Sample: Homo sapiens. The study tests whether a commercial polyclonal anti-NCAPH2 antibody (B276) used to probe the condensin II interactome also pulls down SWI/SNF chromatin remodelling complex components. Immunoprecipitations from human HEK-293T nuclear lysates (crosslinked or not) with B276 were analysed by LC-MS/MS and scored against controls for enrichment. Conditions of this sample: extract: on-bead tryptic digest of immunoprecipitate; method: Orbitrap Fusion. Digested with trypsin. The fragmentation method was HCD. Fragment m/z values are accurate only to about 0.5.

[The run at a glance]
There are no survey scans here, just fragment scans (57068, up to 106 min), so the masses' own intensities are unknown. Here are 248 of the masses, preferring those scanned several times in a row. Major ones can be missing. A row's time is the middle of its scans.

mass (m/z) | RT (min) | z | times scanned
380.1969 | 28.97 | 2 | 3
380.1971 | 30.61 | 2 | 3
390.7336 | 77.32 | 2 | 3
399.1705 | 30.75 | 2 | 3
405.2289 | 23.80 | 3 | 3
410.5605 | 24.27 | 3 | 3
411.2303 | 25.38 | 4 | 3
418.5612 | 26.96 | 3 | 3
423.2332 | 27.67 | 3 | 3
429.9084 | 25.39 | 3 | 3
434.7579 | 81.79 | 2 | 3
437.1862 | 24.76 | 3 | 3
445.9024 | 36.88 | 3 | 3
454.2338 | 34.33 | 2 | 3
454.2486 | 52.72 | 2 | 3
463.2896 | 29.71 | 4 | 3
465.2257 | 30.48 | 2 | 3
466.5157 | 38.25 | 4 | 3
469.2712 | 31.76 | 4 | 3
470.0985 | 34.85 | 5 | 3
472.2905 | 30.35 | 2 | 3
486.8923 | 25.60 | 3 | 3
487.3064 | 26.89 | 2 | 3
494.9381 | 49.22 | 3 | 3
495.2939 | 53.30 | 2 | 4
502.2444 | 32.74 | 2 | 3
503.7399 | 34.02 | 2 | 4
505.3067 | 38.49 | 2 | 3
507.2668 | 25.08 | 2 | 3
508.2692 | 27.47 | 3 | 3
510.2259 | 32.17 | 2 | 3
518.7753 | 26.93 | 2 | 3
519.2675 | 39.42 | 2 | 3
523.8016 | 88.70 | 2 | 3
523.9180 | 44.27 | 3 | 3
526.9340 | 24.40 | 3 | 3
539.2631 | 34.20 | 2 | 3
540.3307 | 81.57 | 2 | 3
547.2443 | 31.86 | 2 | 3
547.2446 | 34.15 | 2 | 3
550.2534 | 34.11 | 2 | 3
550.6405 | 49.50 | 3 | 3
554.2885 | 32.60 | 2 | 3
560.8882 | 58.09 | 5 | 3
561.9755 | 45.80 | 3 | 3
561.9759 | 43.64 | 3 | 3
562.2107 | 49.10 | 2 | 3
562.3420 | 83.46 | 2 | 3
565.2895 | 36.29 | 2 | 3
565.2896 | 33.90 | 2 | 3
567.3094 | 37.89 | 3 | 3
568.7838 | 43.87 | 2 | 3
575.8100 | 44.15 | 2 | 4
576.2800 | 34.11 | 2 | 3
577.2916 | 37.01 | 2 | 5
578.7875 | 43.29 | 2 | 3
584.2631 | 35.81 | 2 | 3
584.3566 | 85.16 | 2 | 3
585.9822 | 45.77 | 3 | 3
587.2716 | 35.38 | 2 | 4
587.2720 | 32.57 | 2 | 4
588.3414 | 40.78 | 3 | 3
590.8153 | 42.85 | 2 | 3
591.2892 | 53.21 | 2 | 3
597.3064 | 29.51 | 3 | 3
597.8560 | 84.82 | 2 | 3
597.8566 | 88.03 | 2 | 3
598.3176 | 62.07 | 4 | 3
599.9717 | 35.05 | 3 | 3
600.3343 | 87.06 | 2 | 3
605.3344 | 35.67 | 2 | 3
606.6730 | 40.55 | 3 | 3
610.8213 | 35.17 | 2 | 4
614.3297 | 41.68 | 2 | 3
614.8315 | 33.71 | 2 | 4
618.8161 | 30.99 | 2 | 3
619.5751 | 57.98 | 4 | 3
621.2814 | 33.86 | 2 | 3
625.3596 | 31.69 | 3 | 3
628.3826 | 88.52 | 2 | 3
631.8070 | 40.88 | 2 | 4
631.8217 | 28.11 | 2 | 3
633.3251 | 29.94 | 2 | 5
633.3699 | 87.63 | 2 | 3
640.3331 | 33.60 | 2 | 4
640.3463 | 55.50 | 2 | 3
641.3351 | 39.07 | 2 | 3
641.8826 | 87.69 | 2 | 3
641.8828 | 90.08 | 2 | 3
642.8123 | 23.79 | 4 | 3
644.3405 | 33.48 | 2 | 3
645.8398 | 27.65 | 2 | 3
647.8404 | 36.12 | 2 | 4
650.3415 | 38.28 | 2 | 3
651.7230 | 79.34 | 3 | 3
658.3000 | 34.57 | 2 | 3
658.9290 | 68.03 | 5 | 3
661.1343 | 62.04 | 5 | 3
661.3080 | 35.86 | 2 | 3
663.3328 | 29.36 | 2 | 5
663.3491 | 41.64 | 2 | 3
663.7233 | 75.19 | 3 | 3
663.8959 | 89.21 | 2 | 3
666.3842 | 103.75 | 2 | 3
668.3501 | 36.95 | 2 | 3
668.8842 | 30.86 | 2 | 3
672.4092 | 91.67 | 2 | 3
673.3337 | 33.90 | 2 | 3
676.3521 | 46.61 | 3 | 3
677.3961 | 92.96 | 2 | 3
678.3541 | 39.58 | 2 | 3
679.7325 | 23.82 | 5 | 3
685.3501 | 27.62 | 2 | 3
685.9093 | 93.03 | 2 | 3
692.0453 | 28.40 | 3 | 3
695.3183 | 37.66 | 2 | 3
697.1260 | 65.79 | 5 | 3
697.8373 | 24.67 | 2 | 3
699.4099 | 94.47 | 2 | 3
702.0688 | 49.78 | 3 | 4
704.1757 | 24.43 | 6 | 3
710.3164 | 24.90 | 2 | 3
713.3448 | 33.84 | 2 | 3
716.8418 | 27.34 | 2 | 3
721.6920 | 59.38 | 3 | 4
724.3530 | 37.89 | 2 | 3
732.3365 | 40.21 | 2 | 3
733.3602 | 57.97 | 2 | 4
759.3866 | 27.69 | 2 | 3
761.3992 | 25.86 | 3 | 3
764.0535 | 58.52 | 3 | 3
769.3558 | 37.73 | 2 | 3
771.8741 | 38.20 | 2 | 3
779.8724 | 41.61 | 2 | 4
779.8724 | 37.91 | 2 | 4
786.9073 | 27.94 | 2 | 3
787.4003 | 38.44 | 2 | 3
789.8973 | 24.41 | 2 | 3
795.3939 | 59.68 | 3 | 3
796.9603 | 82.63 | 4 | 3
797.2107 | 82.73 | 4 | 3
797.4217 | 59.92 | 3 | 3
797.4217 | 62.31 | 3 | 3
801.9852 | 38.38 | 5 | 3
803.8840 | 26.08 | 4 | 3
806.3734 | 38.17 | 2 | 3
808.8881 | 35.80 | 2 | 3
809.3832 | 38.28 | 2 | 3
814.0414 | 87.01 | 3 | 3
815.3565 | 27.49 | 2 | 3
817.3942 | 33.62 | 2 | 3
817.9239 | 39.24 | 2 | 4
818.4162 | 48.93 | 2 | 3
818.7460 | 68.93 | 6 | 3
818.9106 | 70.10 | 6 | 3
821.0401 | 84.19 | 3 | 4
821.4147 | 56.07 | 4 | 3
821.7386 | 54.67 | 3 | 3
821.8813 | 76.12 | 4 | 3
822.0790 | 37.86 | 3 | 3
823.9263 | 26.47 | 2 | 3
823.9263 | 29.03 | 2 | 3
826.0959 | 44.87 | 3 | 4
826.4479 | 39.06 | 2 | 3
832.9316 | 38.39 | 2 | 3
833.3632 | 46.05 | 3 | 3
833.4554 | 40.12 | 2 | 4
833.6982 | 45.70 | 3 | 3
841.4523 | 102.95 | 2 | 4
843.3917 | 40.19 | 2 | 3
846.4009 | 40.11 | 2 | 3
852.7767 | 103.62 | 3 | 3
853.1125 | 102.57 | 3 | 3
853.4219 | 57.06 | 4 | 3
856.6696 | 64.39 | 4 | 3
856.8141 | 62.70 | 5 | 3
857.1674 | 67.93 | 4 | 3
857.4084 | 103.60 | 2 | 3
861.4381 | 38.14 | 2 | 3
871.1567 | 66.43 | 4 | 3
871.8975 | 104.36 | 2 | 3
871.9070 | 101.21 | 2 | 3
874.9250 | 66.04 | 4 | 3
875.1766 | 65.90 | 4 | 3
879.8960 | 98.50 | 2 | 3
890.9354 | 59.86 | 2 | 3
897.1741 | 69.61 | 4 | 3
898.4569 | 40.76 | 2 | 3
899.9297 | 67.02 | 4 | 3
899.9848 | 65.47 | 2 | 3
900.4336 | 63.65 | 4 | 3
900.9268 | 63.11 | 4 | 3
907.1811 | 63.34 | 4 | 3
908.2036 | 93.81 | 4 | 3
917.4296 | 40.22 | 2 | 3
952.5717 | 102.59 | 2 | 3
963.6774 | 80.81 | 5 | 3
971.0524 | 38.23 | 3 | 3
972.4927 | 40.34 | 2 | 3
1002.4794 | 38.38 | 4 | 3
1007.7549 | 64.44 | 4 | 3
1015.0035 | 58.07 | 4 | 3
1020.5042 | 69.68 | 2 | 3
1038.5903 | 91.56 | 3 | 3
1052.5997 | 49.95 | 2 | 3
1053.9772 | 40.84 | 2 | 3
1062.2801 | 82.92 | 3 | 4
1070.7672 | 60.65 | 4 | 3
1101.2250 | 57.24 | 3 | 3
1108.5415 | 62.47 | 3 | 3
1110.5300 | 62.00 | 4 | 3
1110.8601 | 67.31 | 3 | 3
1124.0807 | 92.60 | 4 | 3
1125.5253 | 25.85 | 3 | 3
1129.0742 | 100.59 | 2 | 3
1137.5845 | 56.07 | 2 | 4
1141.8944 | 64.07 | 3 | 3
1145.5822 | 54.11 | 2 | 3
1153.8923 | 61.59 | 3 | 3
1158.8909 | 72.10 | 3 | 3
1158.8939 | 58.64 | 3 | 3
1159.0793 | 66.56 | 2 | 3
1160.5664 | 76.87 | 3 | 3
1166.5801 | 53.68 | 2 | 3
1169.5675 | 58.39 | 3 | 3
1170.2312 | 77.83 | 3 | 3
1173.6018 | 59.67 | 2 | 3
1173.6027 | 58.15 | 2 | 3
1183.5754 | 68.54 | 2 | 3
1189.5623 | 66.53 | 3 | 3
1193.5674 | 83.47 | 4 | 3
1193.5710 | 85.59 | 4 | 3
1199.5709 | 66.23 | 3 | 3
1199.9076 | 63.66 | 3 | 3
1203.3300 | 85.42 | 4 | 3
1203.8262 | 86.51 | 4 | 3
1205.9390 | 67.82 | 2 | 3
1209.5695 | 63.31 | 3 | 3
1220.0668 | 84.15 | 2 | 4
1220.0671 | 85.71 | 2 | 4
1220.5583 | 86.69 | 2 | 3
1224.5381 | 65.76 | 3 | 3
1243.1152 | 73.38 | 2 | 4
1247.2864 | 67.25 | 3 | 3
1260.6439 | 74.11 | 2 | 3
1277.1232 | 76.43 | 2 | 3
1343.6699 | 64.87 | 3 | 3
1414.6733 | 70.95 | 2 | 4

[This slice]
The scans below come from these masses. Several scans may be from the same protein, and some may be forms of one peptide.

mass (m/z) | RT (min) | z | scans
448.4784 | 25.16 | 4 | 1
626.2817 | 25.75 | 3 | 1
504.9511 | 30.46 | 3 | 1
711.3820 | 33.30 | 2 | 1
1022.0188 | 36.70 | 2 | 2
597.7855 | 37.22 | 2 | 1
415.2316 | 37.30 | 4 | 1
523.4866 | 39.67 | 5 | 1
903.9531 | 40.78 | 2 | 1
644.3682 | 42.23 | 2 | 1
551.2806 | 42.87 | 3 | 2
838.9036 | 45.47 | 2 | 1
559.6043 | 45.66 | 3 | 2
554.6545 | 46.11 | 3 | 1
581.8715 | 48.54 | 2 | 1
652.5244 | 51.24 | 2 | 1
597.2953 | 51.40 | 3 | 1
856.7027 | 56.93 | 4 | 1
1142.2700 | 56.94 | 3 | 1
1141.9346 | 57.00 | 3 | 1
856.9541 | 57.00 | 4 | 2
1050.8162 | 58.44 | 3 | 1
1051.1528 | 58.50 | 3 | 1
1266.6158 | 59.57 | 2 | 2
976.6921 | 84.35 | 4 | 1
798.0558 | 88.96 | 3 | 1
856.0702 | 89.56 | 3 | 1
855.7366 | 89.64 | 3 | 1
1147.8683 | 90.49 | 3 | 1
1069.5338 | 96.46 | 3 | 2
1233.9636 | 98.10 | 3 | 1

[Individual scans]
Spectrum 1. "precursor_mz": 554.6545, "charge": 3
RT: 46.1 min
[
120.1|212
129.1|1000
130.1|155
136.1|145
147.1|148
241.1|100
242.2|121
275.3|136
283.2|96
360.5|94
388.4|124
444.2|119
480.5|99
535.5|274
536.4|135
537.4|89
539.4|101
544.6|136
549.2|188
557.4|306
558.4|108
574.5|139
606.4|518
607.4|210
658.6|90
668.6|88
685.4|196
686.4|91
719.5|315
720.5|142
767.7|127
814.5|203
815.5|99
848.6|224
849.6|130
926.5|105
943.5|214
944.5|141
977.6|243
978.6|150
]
Peak labels: 147.1 -> y1 +K; 275.3 -> y2 +K; 388.4 -> y3 +L; 535.5 -> y4 +F; 606.4 -> y5 +A; 719.5 -> y6 +I; 360.5 -> y6^2; 848.6 -> y7 +E; 977.6 -> y8 +E; 767.7 -> y13^2; 444.2 -> b4; 557.4 -> b5 +L; 685.4 -> b6 +Q; 814.5 -> b7 +E; 943.5 -> b8 +E; 129.1 -> y1-18; 539.4 -> b5-18; 120.1 -> immonium F; 558.4 -> b5 13C; 607.4 -> y5 13C; 686.4 -> b6 13C; 720.5 -> y6 13C; 815.5 -> b7 13C; 849.6 -> y7 13C; 944.5 -> b8 13C; 978.6 -> y8 13C
Proposed peptide: KVESLQEEIAFLKK
Assignment confidence: 99%

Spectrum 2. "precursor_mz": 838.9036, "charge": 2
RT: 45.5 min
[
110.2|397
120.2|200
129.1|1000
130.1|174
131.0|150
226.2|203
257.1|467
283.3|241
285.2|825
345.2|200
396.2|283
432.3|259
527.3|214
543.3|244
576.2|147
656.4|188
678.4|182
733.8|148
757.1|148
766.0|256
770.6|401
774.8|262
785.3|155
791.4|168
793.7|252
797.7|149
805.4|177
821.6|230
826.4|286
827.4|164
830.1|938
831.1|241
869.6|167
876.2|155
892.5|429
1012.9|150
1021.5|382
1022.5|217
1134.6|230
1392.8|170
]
Peak labels: 432.3 -> y3 +REK; 678.4 -> y5 +MD; 791.4 -> y6 +I; 892.5 -> y7 +T; 1021.5 -> y8 +E; 1134.6 -> y9 +L; 1392.8 -> y11 +EE; 770.6 -> y12^2 +F; 285.2 -> b2 +HF; 543.3 -> b4 +EE; 656.4 -> b5 +L; 785.3 -> b6 +E; 766.0 -> b12^2; 129.1 -> y1-18; 257.1 -> a2; 396.2 -> b3-18 or y6^2; 830.1 -> prec-18^2; 120.2 -> immonium F; 1022.5 -> y8 13C
Proposed peptide: HFEELETIMDREK
Assignment confidence: 99%

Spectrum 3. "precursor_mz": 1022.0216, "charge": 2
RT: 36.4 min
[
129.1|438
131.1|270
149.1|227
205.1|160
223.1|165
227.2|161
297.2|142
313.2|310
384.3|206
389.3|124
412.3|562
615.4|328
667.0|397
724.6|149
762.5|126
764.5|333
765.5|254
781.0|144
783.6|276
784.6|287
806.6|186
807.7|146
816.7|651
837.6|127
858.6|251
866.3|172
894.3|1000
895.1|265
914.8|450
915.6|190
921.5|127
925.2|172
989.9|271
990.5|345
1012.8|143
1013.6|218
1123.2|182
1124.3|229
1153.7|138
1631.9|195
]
Peak labels: 389.3 -> y3 +KNK; 615.4 -> y5 +PE; 1631.9 -> y14; 816.7 -> y14^2; 866.3 -> y15^2 +V; 313.2 -> b3 +SPQ; 412.3 -> b4 +V; 129.1 -> y1-18; 858.6 -> y7-18; 384.3 -> a4; 762.5 -> y6 or b8-17
Proposed peptide: SPQVPAAQQM[+15.9949]LNFPEKNK
Assignment confidence: 90%

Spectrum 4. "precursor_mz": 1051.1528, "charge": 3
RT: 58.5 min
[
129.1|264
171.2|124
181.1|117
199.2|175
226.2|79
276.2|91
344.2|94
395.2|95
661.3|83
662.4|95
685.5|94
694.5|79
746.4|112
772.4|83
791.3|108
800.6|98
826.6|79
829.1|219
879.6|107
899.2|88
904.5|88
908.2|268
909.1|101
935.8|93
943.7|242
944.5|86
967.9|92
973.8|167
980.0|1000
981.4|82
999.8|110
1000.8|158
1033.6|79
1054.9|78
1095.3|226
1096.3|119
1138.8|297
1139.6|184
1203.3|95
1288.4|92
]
Peak labels: 276.2 -> y2 +EK; 662.4 -> y6; 791.3 -> y7 +E; 904.5 -> y8 +L; 694.5 -> y12^2; 800.6 -> y14^2 +PD; 829.1 -> y15^2 +G; 879.6 -> y16^2 +T; 908.2 -> y17^2 +G; 943.7 -> y18^2 +A; 1095.3 -> y21^2 +SCI; 1138.8 -> y22^2 +S; 1203.3 -> y23^2 +E; 1288.4 -> y25^2 +GL; 746.4 -> b7; 129.1 -> y1-18; 395.2 -> b4-18
Proposed peptide: VDPTYGLESSCIAGTGPDEPEKLEGAEEEK as its M+1 isotope
Assignment confidence: 90%

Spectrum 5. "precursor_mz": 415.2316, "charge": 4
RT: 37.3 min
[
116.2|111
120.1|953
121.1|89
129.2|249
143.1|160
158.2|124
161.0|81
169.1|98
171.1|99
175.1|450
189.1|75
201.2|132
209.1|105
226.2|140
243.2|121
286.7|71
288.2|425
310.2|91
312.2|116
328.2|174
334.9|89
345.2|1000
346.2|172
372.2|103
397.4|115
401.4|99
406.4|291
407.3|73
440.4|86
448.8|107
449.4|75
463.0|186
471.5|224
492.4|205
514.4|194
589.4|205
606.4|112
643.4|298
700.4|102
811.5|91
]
Peak labels: 175.1 -> y1 +R; 288.2 -> y2 +L; 345.2 -> y3 +G; 492.4 -> y4 +F; 606.4 -> y5 +N; 243.2 -> b2 +NK; 372.2 -> b3 +E; 811.5 -> b7; 406.4 -> b7^2; 463.0 -> b8^2 +L; 328.2 -> y3-17; 589.4 -> y5-17; 226.2 -> b2-17; 397.4 -> b7-18^2; 120.1 -> immonium F
Proposed peptide: NKEKPVDLQNFGLR
Assignment confidence: 99%

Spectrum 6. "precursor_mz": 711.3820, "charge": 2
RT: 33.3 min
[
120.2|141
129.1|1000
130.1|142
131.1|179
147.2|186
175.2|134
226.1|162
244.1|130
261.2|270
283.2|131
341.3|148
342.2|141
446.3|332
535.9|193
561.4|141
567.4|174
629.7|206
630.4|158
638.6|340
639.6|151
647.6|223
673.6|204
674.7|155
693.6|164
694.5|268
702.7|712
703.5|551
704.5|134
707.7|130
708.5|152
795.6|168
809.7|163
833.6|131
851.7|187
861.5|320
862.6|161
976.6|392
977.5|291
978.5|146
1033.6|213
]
Peak labels: 147.2 -> y1 +K; 261.2 -> y2 +N; 446.3 -> y4 +GK; 561.4 -> y5 +N[+0.9840]; 708.5 -> y6 +F; 341.3 -> b3 +RAL; 567.4 -> b5 +PE; 861.5 -> b7 +FF; 976.6 -> b8 +N[+0.9840]; 1033.6 -> b9 +G; 638.6 -> b11^2 +KN; 244.1 -> y2-17; 129.1 -> a1; 702.7 -> prec-18^2; 120.2 -> immonium F; 862.6 -> b7 13C; 977.5 -> b8 13C
Proposed peptide: RALPEFFN[+0.9840]GKNK
Assignment confidence: 99%

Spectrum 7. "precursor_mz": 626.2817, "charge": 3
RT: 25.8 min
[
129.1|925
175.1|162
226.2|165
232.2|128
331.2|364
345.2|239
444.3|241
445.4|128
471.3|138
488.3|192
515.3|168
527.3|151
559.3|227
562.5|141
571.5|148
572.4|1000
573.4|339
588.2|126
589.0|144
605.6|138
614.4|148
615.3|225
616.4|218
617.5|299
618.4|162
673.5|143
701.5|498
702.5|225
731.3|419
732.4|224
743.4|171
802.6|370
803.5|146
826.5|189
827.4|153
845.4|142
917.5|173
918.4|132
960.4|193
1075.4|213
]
Peak labels: 175.1 -> y1 +R; 331.2 -> y3 +GV; 444.3 -> y4 +I; 515.3 -> y5 +A; 572.4 -> y6 +G; 701.5 -> y7 +E; 917.5 -> y9 +DT; 488.3 -> b4; 559.3 -> b5 +A; 731.3 -> b7 +GD; 845.4 -> b8 +N; 960.4 -> b9 +D; 1075.4 -> b10 +D; 589.0 -> b11^2 +T; 226.2 -> b2-18; 471.3 -> b4-17; 345.2 -> a3; 802.6 -> y8 or b16^2; 573.4 -> y6 13C; 702.5 -> y7 13C; 732.4 -> b7 13C
Proposed peptide: SREDAGDNDDTEGAIGVR
Assignment confidence: 99%

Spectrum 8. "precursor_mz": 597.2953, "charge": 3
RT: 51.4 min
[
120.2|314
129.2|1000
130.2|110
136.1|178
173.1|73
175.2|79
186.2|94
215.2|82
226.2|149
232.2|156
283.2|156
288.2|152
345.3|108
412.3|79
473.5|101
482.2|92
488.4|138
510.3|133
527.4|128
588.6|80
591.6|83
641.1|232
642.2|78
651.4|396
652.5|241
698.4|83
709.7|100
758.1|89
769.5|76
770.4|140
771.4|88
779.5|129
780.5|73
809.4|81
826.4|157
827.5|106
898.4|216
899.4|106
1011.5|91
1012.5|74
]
Peak labels: 175.2 -> y1 +R; 288.2 -> y2 +L; 488.4 -> y4 +AE; 651.4 -> y5 +Y; 779.5 -> y6 +K; 641.1 -> y10^2; 709.7 -> y11^2 +H; 473.5 -> y11^3; 226.2 -> b2 +[-17.0265]-QN; 510.3 -> b4 +FH; 770.4 -> b6 +ME; 898.4 -> b7 +Q; 1011.5 -> b8 +L; 345.3 -> a3; 482.2 -> a4; 591.6 -> prec-18^3; 120.2 -> immonium F; 136.1 -> immonium Y; 771.4 -> b6 13C; 780.5 -> y6 13C; 899.4 -> b7 13C; 1012.5 -> b8 13C
Proposed peptide: [-17.0265]-QNFHMEQLKYAELR
Assignment confidence: 99%

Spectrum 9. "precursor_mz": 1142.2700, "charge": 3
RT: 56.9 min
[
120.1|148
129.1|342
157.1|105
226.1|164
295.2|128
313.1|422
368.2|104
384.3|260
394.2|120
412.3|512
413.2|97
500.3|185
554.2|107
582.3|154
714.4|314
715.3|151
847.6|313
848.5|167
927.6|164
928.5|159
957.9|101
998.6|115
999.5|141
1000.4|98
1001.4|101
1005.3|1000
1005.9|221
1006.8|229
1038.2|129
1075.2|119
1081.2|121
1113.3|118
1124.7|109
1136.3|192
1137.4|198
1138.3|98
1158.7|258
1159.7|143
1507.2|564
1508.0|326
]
Peak labels: 847.6 -> y7; 1158.7 -> y10 +PVD; 957.9 -> y16^2; 1006.8 -> y17^2 +P; 1137.4 -> y19^2 +NF; 1507.2 -> y26^2; 1038.2 -> y27^3 +V; 1113.3 -> y29^3 +PQ; 313.1 -> b3 +SPQ; 412.3 -> b4 +V; 1005.3 -> b18^2; 295.2 -> b3-18; 394.2 -> b4-18; 1124.7 -> b20-18^2; 384.3 -> a4; 157.1 -> a2 or y1-18; 1136.3 -> prec-18^3; 120.1 -> immonium F; 413.2 -> b4 13C; 848.5 -> y7 13C; 1159.7 -> y10 13C
Proposed peptide: SPQVPAAQQMLNFPEKNKEKPVDLQNFGLR as its M+1 isotope
Assignment confidence: 85%

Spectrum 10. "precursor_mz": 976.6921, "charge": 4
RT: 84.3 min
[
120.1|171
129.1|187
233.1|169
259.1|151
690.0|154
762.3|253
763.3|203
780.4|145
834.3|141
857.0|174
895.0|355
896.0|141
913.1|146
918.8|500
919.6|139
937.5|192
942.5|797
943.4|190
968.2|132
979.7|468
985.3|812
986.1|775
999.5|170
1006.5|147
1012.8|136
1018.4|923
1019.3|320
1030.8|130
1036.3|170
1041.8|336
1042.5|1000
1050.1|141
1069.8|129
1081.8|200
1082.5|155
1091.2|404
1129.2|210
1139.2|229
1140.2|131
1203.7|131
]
Peak labels: 690.0 -> y11^2; 1081.8 -> y18^2; 1139.2 -> y19^2 +D; 1203.7 -> y20^2 +Q[+0.9840]; 895.0 -> y22^3 +NY; 918.8 -> y23^3 +A; 942.5 -> y24^3 +A; 1018.4 -> y26^3 +VE; 1042.5 -> y27^3 +A; 1091.2 -> y28^3 +F; 780.4 -> b6; 762.3 -> b6-18; 834.3 -> b7-17; 233.1 -> a2; 120.1 -> immonium F
Proposed peptide: EMEENFAVEAANYQ[+0.9840]DTIGRLQDEIQNMKEEMAR
Assignment confidence: 40%
Runners-up: EMEENFAVEAAN[+0.9840]YQDTIGRLQDEIQNMKEEMAR (20%); EMEENFAVEAANYQDTIGRLQDEIQN[+0.9840]MKEEMAR (5%); EMEENFAVEAANYQDTIGRLQ[+0.9840]DEIQNMKEEMAR (5%)

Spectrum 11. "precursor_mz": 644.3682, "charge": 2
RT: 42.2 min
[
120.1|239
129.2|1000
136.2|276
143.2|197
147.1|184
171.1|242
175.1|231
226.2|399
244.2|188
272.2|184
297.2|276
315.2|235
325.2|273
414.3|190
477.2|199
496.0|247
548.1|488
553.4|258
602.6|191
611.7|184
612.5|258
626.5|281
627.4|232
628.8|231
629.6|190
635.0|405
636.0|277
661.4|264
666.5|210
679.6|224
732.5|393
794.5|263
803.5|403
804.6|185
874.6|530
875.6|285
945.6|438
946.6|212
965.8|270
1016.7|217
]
Peak labels: 147.1 -> y1 +K; 477.2 -> y5; 661.4 -> y7 +LA; 732.5 -> y8 +A; 803.5 -> y9 +A; 874.6 -> y10 +A; 945.6 -> y11 +A; 1016.7 -> y12 +A; 171.1 -> b2 +VA; 272.2 -> b3 +T; 414.3 -> b5 +AA; 627.4 -> b8 +AAA; 129.2 -> y1-18; 325.2 -> b4-18; 143.2 -> a2; 244.2 -> a3; 315.2 -> a4; 635.0 -> prec-18^2; 804.6 -> y9 13C; 875.6 -> y10 13C; 946.6 -> y11 13C
Proposed peptide: VATAAAAALASAATK
Assignment confidence: 99%

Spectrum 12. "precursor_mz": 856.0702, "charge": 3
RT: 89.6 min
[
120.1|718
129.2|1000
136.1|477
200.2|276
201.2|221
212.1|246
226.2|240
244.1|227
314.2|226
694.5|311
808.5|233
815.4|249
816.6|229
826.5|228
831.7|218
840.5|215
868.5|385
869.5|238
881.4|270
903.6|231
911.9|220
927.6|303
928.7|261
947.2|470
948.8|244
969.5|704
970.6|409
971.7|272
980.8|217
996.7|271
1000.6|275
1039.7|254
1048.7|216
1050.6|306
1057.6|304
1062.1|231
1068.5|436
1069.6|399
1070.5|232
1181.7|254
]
Peak labels: 694.5 -> y6; 868.5 -> y8 +CA; 969.5 -> y9 +T; 1068.5 -> y10 +V; 1181.7 -> y11 +L; 903.6 -> y17^2; 947.2 -> y18^2 +S; 996.7 -> y19^2 +V; 1050.6 -> y10-18; 314.2 -> b3-18; 840.5 -> b16-18^2; 927.6 -> b18-18^2; 120.1 -> immonium F; 869.5 -> y8 13C; 970.6 -> y9 13C
Proposed peptide: EDSLEVSSFCSEALVTCAALTHPR as its M+1 isotope
Assignment confidence: 90%

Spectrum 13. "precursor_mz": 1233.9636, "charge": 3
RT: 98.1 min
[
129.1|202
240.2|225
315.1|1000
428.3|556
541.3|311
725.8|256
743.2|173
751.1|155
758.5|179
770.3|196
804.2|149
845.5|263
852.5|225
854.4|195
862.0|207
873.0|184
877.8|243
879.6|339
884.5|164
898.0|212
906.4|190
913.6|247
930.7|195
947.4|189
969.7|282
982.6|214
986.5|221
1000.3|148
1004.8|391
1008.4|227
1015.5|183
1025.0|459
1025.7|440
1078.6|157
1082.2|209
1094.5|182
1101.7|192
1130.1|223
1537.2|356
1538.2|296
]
Peak labels: 758.5 -> y7; 1015.5 -> y10 +AAD; 898.0 -> y17^2; 947.4 -> y18^2 +V; 1537.2 -> y30^2; 1025.0 -> y30^3; 315.1 -> b3 +[+42.0106]-SQG; 428.3 -> b4 +I; 541.3 -> b5 +L; 129.1 -> y1-18; 240.2 -> b2-18; 854.4 -> y16^2 or b17^2
Proposed peptide: [+42.0106]-SQGILSPPAGLLSDDDVVVSPMFESTAADLGSVVRK
Assignment confidence: 90%

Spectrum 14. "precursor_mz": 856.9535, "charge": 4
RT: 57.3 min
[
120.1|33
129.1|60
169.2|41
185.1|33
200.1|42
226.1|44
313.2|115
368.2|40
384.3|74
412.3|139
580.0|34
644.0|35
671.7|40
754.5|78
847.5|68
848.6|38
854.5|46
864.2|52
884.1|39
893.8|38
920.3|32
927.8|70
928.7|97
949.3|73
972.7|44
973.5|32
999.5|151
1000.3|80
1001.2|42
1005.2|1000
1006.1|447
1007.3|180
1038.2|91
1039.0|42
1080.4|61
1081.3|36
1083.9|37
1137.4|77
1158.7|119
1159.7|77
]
Peak labels: 847.5 -> y7; 1158.7 -> y10 +PVD; 580.0 -> y10^2; 644.0 -> y11^2 +K; 893.8 -> y15^2; 1137.4 -> y19^2; 1038.2 -> y27^3; 185.1 -> b2 +SP; 313.2 -> b3 +Q; 412.3 -> b4 +V; 884.1 -> b16^2; 1005.2 -> b18^2 +NK; 384.3 -> a4; 120.1 -> immonium F; 848.6 -> y7 13C; 1159.7 -> y10 13C
Proposed peptide: SPQVPAAQQMLNFPEKNKEKPVDLQNFGLR as its M+1 isotope
Assignment confidence: 90%

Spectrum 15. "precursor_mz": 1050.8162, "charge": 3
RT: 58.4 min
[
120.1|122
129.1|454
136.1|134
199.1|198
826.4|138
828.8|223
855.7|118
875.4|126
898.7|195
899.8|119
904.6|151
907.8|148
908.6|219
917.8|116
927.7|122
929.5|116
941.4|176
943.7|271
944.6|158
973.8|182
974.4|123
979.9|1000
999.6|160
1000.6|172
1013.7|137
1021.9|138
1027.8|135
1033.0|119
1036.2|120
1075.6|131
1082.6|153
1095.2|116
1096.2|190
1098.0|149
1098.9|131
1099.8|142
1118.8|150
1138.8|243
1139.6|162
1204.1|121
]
Peak labels: 904.6 -> y8; 828.8 -> y15^2; 943.7 -> y18^2 +AGT; 1095.2 -> y21^2 +SCI; 1138.8 -> y22^2 +S; 979.9 -> y28^3; 875.4 -> b8; 129.1 -> y1-18; 136.1 -> immonium Y
Proposed peptide: VDPTYGLESSCIAGTGPDEPEKLEGAEEEK
Assignment confidence: 90%

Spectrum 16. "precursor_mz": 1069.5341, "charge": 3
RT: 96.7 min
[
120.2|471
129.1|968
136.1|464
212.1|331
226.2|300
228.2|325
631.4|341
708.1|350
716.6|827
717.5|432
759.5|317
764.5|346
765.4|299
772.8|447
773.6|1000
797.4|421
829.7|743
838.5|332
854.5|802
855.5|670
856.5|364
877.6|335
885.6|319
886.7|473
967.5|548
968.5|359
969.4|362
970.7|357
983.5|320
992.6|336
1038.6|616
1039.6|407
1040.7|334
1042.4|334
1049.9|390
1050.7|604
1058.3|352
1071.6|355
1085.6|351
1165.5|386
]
Peak labels: 797.4 -> y6; 854.5 -> y7 +G; 967.5 -> y8 +L; 1038.6 -> y9 +A; 631.4 -> b12^2; 716.6 -> b14^2 +IG; 772.8 -> b15^2 +L; 829.7 -> b16^2 +I; 129.1 -> y1-18; 136.1 -> immonium Y; 968.5 -> y8 13C; 1039.6 -> y9 13C
Proposed peptide: SANYCHTSQGDPIGLILLGEVALGNMYELK
Assignment confidence: 90%

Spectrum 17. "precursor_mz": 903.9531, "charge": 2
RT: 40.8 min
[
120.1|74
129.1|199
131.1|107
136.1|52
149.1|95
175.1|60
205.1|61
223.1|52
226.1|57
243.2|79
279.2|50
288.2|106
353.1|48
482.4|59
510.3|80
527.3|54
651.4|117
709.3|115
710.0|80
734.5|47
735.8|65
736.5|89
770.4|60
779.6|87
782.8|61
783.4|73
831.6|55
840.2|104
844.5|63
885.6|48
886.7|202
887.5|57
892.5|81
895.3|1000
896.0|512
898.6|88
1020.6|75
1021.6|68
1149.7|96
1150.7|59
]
Against scan 8, the neutral mass is about 17.03 Da heavier. The peaks in common include scan 8's y1, y2, y5, y6 and y11^2. Shifted by that mass: that scan's b2 to 243.2, b4 to 527.3.
Peak labels: 175.1 -> y1 +R; 288.2 -> y2 +L; 651.4 -> y5 +YAE; 779.6 -> y6 +K; 892.5 -> y7 +L; 1020.6 -> y8 +Q; 1149.7 -> y9 +E; 709.3 -> y11^2 +HM; 840.2 -> y13^2 +NF; 243.2 -> b2 +QN; 527.3 -> b4 +FH; 226.1 -> b2-17; 510.3 -> b4-17; 770.4 -> b6-17; 898.6 -> b7-17; 895.3 -> prec-18^2; 120.1 -> immonium F; 136.1 -> immonium Y; 1150.7 -> y9 13C
Proposed peptide: QNFHMEQLKYAELR
Assignment confidence: 99%

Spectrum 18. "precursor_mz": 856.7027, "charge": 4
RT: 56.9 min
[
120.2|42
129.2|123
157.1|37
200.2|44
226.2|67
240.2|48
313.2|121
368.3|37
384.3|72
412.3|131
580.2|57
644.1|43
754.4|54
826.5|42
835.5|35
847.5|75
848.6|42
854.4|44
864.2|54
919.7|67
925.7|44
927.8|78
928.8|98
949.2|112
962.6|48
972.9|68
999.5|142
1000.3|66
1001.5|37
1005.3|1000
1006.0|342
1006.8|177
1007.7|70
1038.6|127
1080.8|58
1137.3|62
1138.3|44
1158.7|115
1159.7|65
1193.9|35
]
Peak labels: 847.5 -> y7; 962.6 -> y8 +D; 1158.7 -> y10 +PV; 644.1 -> y11^2 +K; 1137.3 -> y19^2; 1193.9 -> y20^2 +L; 313.2 -> b3 +SPQ; 412.3 -> b4 +V; 1038.6 -> b10; 1005.3 -> b18^2; 384.3 -> a4; 949.2 -> y24^3 or y16-18^2; 120.2 -> immonium F; 848.6 -> y7 13C; 1159.7 -> y10 13C
Proposed peptide: SPQVPAAQQMLNFPEKNKEKPVDLQNFGLR
Assignment confidence: 90%

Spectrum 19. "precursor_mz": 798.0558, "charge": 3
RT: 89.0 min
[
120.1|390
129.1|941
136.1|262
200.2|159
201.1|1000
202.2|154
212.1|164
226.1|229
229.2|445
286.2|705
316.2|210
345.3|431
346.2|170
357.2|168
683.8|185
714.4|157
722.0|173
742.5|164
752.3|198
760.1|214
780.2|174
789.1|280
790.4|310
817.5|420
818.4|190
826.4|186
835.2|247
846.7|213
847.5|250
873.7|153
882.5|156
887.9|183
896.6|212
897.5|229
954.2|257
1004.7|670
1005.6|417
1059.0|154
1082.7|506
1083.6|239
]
Peak labels: 345.3 -> y3 +PTK; 817.5 -> y7; 790.4 -> y14^2; 896.6 -> y16^2 +VL; 954.2 -> y17^2 +D; 1004.7 -> y18^2 +T; 1082.7 -> y20^2 +GV; 722.0 -> y20^3; 760.1 -> y21^3 +L; 229.2 -> b2 +DL; 286.2 -> b3 +G; 129.1 -> y1-18; 742.5 -> y6-18; 201.1 -> a2; 357.2 -> a4; 818.4 -> y7 13C
Proposed peptide: DLGVTDVLCEACDQLGWTKPTK
Assignment confidence: 90%

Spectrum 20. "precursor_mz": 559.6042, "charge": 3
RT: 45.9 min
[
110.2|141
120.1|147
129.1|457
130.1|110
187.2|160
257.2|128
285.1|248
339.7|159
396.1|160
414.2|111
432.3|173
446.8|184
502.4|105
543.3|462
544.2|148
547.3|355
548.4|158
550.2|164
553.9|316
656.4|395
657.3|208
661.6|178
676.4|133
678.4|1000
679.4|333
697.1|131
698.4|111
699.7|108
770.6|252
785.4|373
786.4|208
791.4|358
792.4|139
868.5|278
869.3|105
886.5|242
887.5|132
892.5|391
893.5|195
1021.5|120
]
Same neutral mass as scan 2, in a different charge state and at about the same time. Shared peaks include that scan's b5, b6, y3, y5, y6, y7, y8 and y12^2.
Peak labels: 432.3 -> y3 +REK; 547.3 -> y4 +D; 678.4 -> y5 +M; 339.7 -> y5^2; 791.4 -> y6 +I; 892.5 -> y7 +T; 446.8 -> y7^2; 1021.5 -> y8 +E; 697.1 -> y11^2 +EEL; 770.6 -> y12^2 +F; 285.1 -> b2 +HF; 414.2 -> b3 +E; 543.3 -> b4 +E; 656.4 -> b5 +L; 785.4 -> b6 +E; 886.5 -> b7 +T; 129.1 -> y1-18; 502.4 -> y8-18^2; 868.5 -> b7-18; 257.2 -> a2; 396.1 -> y6^2 or b3-18; 553.9 -> prec-18^3; 110.2 -> immonium H; 120.1 -> immonium F; 544.2 -> b4 13C; 548.4 -> y4 13C; 657.3 -> b5 13C; 679.4 -> y5 13C; 786.4 -> b6 13C; 792.4 -> y6 13C; 869.3 -> b7-18 13C; 887.5 -> b7 13C; 893.5 -> y7 13C
Proposed peptide: HFEELETIMDREK
Assignment confidence: 99%

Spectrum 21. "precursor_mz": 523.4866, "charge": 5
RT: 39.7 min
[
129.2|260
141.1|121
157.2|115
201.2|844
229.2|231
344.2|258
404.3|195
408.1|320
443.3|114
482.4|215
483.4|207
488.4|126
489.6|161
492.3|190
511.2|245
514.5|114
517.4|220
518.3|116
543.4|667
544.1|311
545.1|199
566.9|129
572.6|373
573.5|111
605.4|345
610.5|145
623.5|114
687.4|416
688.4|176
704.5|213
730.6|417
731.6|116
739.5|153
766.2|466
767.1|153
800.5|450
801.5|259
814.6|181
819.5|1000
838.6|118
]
Peak labels: 482.4 -> y4; 610.5 -> y5 +K; 739.5 -> y6 +E; 838.6 -> y7 +V; 488.4 -> y8^2 +H; 730.6 -> y12^2; 766.2 -> y13^2 +A; 511.2 -> y13^3; 814.6 -> y14^2 +P; 543.4 -> y14^3; 605.4 -> y16^3 +VS; 687.4 -> b7; 344.2 -> b7^2; 800.5 -> b8 +L; 157.2 -> y1-18; 572.6 -> y15^3 or b6; 688.4 -> b7 13C; 801.5 -> b8 13C
Proposed peptide: KGEVASDLVSPANQELHVEKPLPR
Assignment confidence: 99%

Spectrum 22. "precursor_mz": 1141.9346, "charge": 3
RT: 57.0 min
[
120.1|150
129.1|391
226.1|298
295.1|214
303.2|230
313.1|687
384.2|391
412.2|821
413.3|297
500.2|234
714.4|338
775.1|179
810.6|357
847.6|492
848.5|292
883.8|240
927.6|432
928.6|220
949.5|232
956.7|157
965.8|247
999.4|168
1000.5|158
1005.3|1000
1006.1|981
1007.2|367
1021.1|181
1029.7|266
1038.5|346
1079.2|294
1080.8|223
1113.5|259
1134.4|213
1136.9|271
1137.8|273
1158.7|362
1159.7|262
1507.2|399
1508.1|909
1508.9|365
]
The same neutral mass as scan 18, at another charge and at about the same time. Shared peaks include that scan's b3, b4, b10, b18^2, y7, y10 and y19^2.
Peak labels: 847.6 -> y7; 1158.7 -> y10 +PVD; 1136.9 -> y19^2; 1507.2 -> y26^2; 313.1 -> b3 +SPQ; 412.2 -> b4 +V; 1038.5 -> b10; 883.8 -> b16^2; 1005.3 -> b18^2 +NK; 295.1 -> b3-18; 384.2 -> a4; 120.1 -> immonium F; 413.3 -> b4 13C; 848.5 -> y7 13C; 1159.7 -> y10 13C
Proposed peptide: SPQVPAAQQMLNFPEKNKEKPVDLQNFGLR
Assignment confidence: 90%

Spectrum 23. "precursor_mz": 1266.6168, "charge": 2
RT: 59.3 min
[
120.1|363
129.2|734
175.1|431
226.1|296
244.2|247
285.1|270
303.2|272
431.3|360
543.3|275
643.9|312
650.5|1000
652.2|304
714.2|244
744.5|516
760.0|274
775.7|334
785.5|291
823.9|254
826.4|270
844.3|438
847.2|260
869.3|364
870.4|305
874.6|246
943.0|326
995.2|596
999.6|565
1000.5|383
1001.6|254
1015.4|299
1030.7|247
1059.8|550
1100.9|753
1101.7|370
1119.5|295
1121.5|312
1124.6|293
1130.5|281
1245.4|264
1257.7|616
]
Peak labels: 175.1 -> y1 +R; 303.2 -> y2 +Q; 431.3 -> y3 +Q; 744.5 -> y6 +ALE; 643.9 -> y10^2; 823.9 -> y13^2 +IMD; 995.2 -> y16^2 +LET; 1059.8 -> y17^2 +E; 285.1 -> b2 +HF; 543.3 -> b4 +EE; 785.5 -> b6 +LE; 999.6 -> b8 +TI; 1245.4 -> b10 +MD; 1130.5 -> b9 or y9; 120.1 -> immonium F; 1000.5 -> b8 13C
Proposed peptide: HFEELETIMDREKEALEQQR as its M+1 isotope
Assignment confidence: 99%

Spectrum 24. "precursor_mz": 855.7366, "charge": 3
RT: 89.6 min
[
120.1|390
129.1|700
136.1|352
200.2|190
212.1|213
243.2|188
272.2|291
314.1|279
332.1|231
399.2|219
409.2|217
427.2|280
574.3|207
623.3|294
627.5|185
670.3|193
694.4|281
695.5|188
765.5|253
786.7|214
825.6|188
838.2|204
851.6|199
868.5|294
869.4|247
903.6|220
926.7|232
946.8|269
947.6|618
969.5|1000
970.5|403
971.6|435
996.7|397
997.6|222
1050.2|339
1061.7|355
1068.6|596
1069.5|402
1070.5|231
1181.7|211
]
Peak labels: 272.2 -> y2 +PR; 409.2 -> y3 +H; 623.3 -> y5 +LT; 694.4 -> y6 +A; 765.5 -> y7 +A; 868.5 -> y8 +C; 969.5 -> y9 +T; 1068.6 -> y10 +V; 1181.7 -> y11 +L; 786.7 -> y15^2; 903.6 -> y17^2 +SF; 946.8 -> y18^2 +S; 996.7 -> y19^2 +V; 332.1 -> b3 +EDS; 574.3 -> b5 +LE; 314.1 -> b3-18; 427.2 -> b4-18; 120.1 -> immonium F; 970.5 -> y9 13C; 1069.5 -> y10 13C
Proposed peptide: EDSLEVSSFCSEALVTCAALTHPR
Assignment confidence: 90%

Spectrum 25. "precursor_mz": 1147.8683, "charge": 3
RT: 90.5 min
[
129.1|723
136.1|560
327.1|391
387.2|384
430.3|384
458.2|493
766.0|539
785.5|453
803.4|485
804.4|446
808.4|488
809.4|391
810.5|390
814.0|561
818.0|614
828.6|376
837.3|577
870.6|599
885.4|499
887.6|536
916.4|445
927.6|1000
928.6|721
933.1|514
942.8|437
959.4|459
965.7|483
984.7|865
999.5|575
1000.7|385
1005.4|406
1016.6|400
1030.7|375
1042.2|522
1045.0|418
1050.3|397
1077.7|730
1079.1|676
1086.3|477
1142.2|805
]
Peak labels: 1030.7 -> y9; 984.7 -> y17^2; 1042.2 -> y18^2 +D; 458.2 -> b5; 803.4 -> b8 +DDD; 916.4 -> b9 +I; 129.1 -> y1-18; 1077.7 -> y19^2 or b20^2; 136.1 -> immonium Y
Proposed peptide: ADTGLDDDIENEADISMYGKEELLQVVEAMK
Assignment confidence: 90%

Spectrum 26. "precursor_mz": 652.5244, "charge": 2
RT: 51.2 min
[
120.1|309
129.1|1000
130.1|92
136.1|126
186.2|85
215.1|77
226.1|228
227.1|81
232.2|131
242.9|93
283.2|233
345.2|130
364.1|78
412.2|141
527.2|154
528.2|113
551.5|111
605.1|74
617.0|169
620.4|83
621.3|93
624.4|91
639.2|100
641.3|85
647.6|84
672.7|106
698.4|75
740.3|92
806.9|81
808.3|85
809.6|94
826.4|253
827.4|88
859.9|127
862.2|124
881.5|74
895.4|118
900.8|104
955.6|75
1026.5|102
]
Peak labels: no ion series assigned
Proposed peptide: no confident match

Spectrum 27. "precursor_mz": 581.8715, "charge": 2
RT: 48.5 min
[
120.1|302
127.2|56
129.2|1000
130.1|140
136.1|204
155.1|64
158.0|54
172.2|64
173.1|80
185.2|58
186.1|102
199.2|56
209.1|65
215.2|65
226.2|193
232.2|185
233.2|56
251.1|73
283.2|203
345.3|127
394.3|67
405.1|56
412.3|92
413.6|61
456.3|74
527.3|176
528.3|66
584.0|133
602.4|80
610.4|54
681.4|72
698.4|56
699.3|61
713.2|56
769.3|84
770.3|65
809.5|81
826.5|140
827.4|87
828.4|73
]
Peak labels: no ion series assigned
Proposed peptide: not identified

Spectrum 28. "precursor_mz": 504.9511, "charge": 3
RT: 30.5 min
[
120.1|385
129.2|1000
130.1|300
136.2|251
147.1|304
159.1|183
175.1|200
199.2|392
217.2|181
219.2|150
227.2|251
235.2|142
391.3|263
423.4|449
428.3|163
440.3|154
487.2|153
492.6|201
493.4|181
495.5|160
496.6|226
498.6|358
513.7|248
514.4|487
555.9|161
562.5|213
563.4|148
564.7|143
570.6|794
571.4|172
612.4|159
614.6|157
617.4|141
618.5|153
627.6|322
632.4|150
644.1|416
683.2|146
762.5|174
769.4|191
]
Peak labels: 147.1 -> y1 +K; 391.3 -> y3 +ML; 570.6 -> y10^2; 644.1 -> y11^2 +F; 227.2 -> b2 +IL; 627.6 -> b11^2; 129.2 -> y1-18; 618.5 -> b11-18^2; 199.2 -> a2; 120.1 -> immonium F
Proposed peptide: ILFPGKTNNHMLK
Assignment confidence: 99%

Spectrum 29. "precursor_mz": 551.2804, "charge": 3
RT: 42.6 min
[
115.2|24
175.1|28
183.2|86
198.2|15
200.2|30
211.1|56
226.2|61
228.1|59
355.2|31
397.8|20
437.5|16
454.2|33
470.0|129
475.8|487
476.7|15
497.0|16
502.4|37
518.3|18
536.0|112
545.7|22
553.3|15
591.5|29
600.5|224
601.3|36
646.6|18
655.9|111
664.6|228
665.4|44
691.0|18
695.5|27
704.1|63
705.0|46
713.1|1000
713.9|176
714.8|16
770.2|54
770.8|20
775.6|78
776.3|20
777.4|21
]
Peak labels: 175.1 -> y1 +R; 454.2 -> y8^2; 536.0 -> y9^2 +Y; 600.5 -> y10^2 +E; 664.6 -> y11^2 +Q; 713.1 -> y12^2 +P; 475.8 -> y12^3; 770.2 -> y13^2 +N; 228.1 -> b2 +LN; 776.3 -> y7-18; 777.4 -> y7-17; 211.1 -> b2-17; 200.2 -> a2; 470.0 -> y12-17^3 or y12-18^3
Proposed peptide: LNPQEYLTSTACRR
Assignment confidence: 90%

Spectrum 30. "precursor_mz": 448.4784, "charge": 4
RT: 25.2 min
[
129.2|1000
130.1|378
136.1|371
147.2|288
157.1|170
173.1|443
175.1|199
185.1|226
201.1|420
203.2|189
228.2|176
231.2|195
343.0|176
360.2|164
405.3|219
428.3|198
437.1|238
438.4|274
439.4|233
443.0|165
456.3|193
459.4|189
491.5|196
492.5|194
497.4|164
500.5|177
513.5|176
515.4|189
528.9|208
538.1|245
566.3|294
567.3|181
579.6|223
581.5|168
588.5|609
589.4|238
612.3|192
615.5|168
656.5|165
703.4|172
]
Peak labels: 147.2 -> y1 +K; 438.4 -> y3 +YQ; 566.3 -> y4 +K; 703.4 -> y5 +H; 538.1 -> y8^2 +EEL; 588.5 -> y9^2 +T; 201.1 -> b2 +AE; 428.3 -> b4 +LN; 515.4 -> b5 +S; 129.2 -> y1-18; 173.1 -> a2; 136.1 -> immonium Y
Proposed peptide: AELNSTTEELHKYQK
Assignment confidence: 99%

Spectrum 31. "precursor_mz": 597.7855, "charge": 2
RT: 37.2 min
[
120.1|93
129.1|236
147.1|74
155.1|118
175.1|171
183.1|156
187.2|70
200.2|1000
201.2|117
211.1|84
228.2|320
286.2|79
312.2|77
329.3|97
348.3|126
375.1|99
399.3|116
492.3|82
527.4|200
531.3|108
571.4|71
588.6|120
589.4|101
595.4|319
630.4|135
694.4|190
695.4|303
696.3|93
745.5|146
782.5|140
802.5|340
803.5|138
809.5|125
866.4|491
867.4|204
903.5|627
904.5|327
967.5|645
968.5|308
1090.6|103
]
Peak labels: 175.1 -> y1 +R; 492.3 -> y4 +AVM[+15.9949]; 595.4 -> y5 +C; 694.4 -> y6 +V; 809.5 -> y7 +D; 866.4 -> y8 +G; 967.5 -> y9 +T; 228.2 -> b2 +NL; 329.3 -> b3 +T; 211.1 -> b2-17; 312.2 -> b3-17; 200.2 -> a2; 867.4 -> y8 13C; 968.5 -> y9 13C
Proposed peptide: NLTGDVCAVM[+15.9949]R
Assignment confidence: 90%

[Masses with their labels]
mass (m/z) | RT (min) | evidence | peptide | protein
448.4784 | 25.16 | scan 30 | AELNSTTEELHKYQK | KIF20A
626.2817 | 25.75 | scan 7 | SREDAGDNDDTEGAIGVR | DDX47
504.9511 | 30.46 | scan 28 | ILFPGKTNNHMLK | PRP4K
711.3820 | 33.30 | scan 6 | RALPEFFN[+0.9840]GKNK | SMARCC1 (or a close relative)
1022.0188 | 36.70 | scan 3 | SPQVPAAQQM[+15.9949]LNFPEKNK | SMARCC1
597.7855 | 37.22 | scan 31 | NLTGDVCAVM[+15.9949]R | SMARCC1
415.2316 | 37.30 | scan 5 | NKEKPVDLQNFGLR | SMARCC1
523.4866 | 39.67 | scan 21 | KGEVASDLVSPANQELHVEKPLPR | TCF20
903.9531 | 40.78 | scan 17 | QNFHMEQLKYAELR | SMARCC1
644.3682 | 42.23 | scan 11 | VATAAAAALASAATK | SMARCC1
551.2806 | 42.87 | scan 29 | LNPQEYLTSTACRR | SMARCC1 (or a close relative)
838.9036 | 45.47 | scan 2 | HFEELETIMDREK | SMARCC1
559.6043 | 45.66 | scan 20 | HFEELETIMDREK | SMARCC1
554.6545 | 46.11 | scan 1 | KVESLQEEIAFLKK | VIM
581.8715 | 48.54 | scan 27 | unassigned | -
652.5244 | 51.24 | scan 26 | unassigned | -
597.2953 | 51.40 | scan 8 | [-17.0265]-QNFHMEQLKYAELR | SMARCC1
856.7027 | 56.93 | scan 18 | SPQVPAAQQMLNFPEKNKEKPVDLQNFGLR | SMARCC1
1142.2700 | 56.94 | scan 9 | SPQVPAAQQMLNFPEKNKEKPVDLQNFGLR as its M+1 isotope | SMARCC1
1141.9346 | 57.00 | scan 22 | SPQVPAAQQMLNFPEKNKEKPVDLQNFGLR | SMARCC1
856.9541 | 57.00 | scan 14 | SPQVPAAQQMLNFPEKNKEKPVDLQNFGLR as its M+1 isotope | SMARCC1
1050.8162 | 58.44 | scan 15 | VDPTYGLESSCIAGTGPDEPEKLEGAEEEK | SMARCC1
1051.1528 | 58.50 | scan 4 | VDPTYGLESSCIAGTGPDEPEKLEGAEEEK as its M+1 isotope | SMARCC1
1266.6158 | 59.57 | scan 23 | HFEELETIMDREKEALEQQR as its M+1 isotope | SMARCC1
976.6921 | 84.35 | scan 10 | EMEENFAVEAANYQ[+0.9840]DTIGRLQDEIQNMKEEMAR (only a guess) | VIM, if the peptide is right
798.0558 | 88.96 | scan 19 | DLGVTDVLCEACDQLGWTKPTK | DDX47
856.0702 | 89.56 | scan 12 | EDSLEVSSFCSEALVTCAALTHPR as its M+1 isotope | PELP1
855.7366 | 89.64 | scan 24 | EDSLEVSSFCSEALVTCAALTHPR | PELP1
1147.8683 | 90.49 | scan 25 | ADTGLDDDIENEADISMYGKEELLQVVEAMK | KIF20A
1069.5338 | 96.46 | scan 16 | SANYCHTSQGDPIGLILLGEVALGNMYELK | PARP1
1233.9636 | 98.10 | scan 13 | [+42.0106]-SQGILSPPAGLLSDDDVVVSPMFESTAADLGSVVRK | KIF20A

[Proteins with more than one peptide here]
- Scans 2, 3, 4, 5, 6, 8, 9, 11, 14, 15, 17, 18, 20, 22, 23, 29 and 31: 11 peptides of SWI/SNF complex subunit SMARCC1 (SMARCC1, Q92922). These scans cover residues 469-480, 500-524, 573-602, 751-780, 866-880, 913-932 and 940-953 of its 1105 residues. 2 of the peptides could also come from a close relative.
- Scans 7 and 19: 2 peptides of Probable ATP-dependent RNA helicase DDX47 (DDX47, Q9H0S4). These scans cover residues 28-49 and 424-441 of its 455 residues.
- Scans 13, 25 and 30: 3 peptides of Kinesin-like protein KIF20A (KIF20A, O95235). These scans cover residues 2-37, 541-571 and 701-715 of its 890 residues.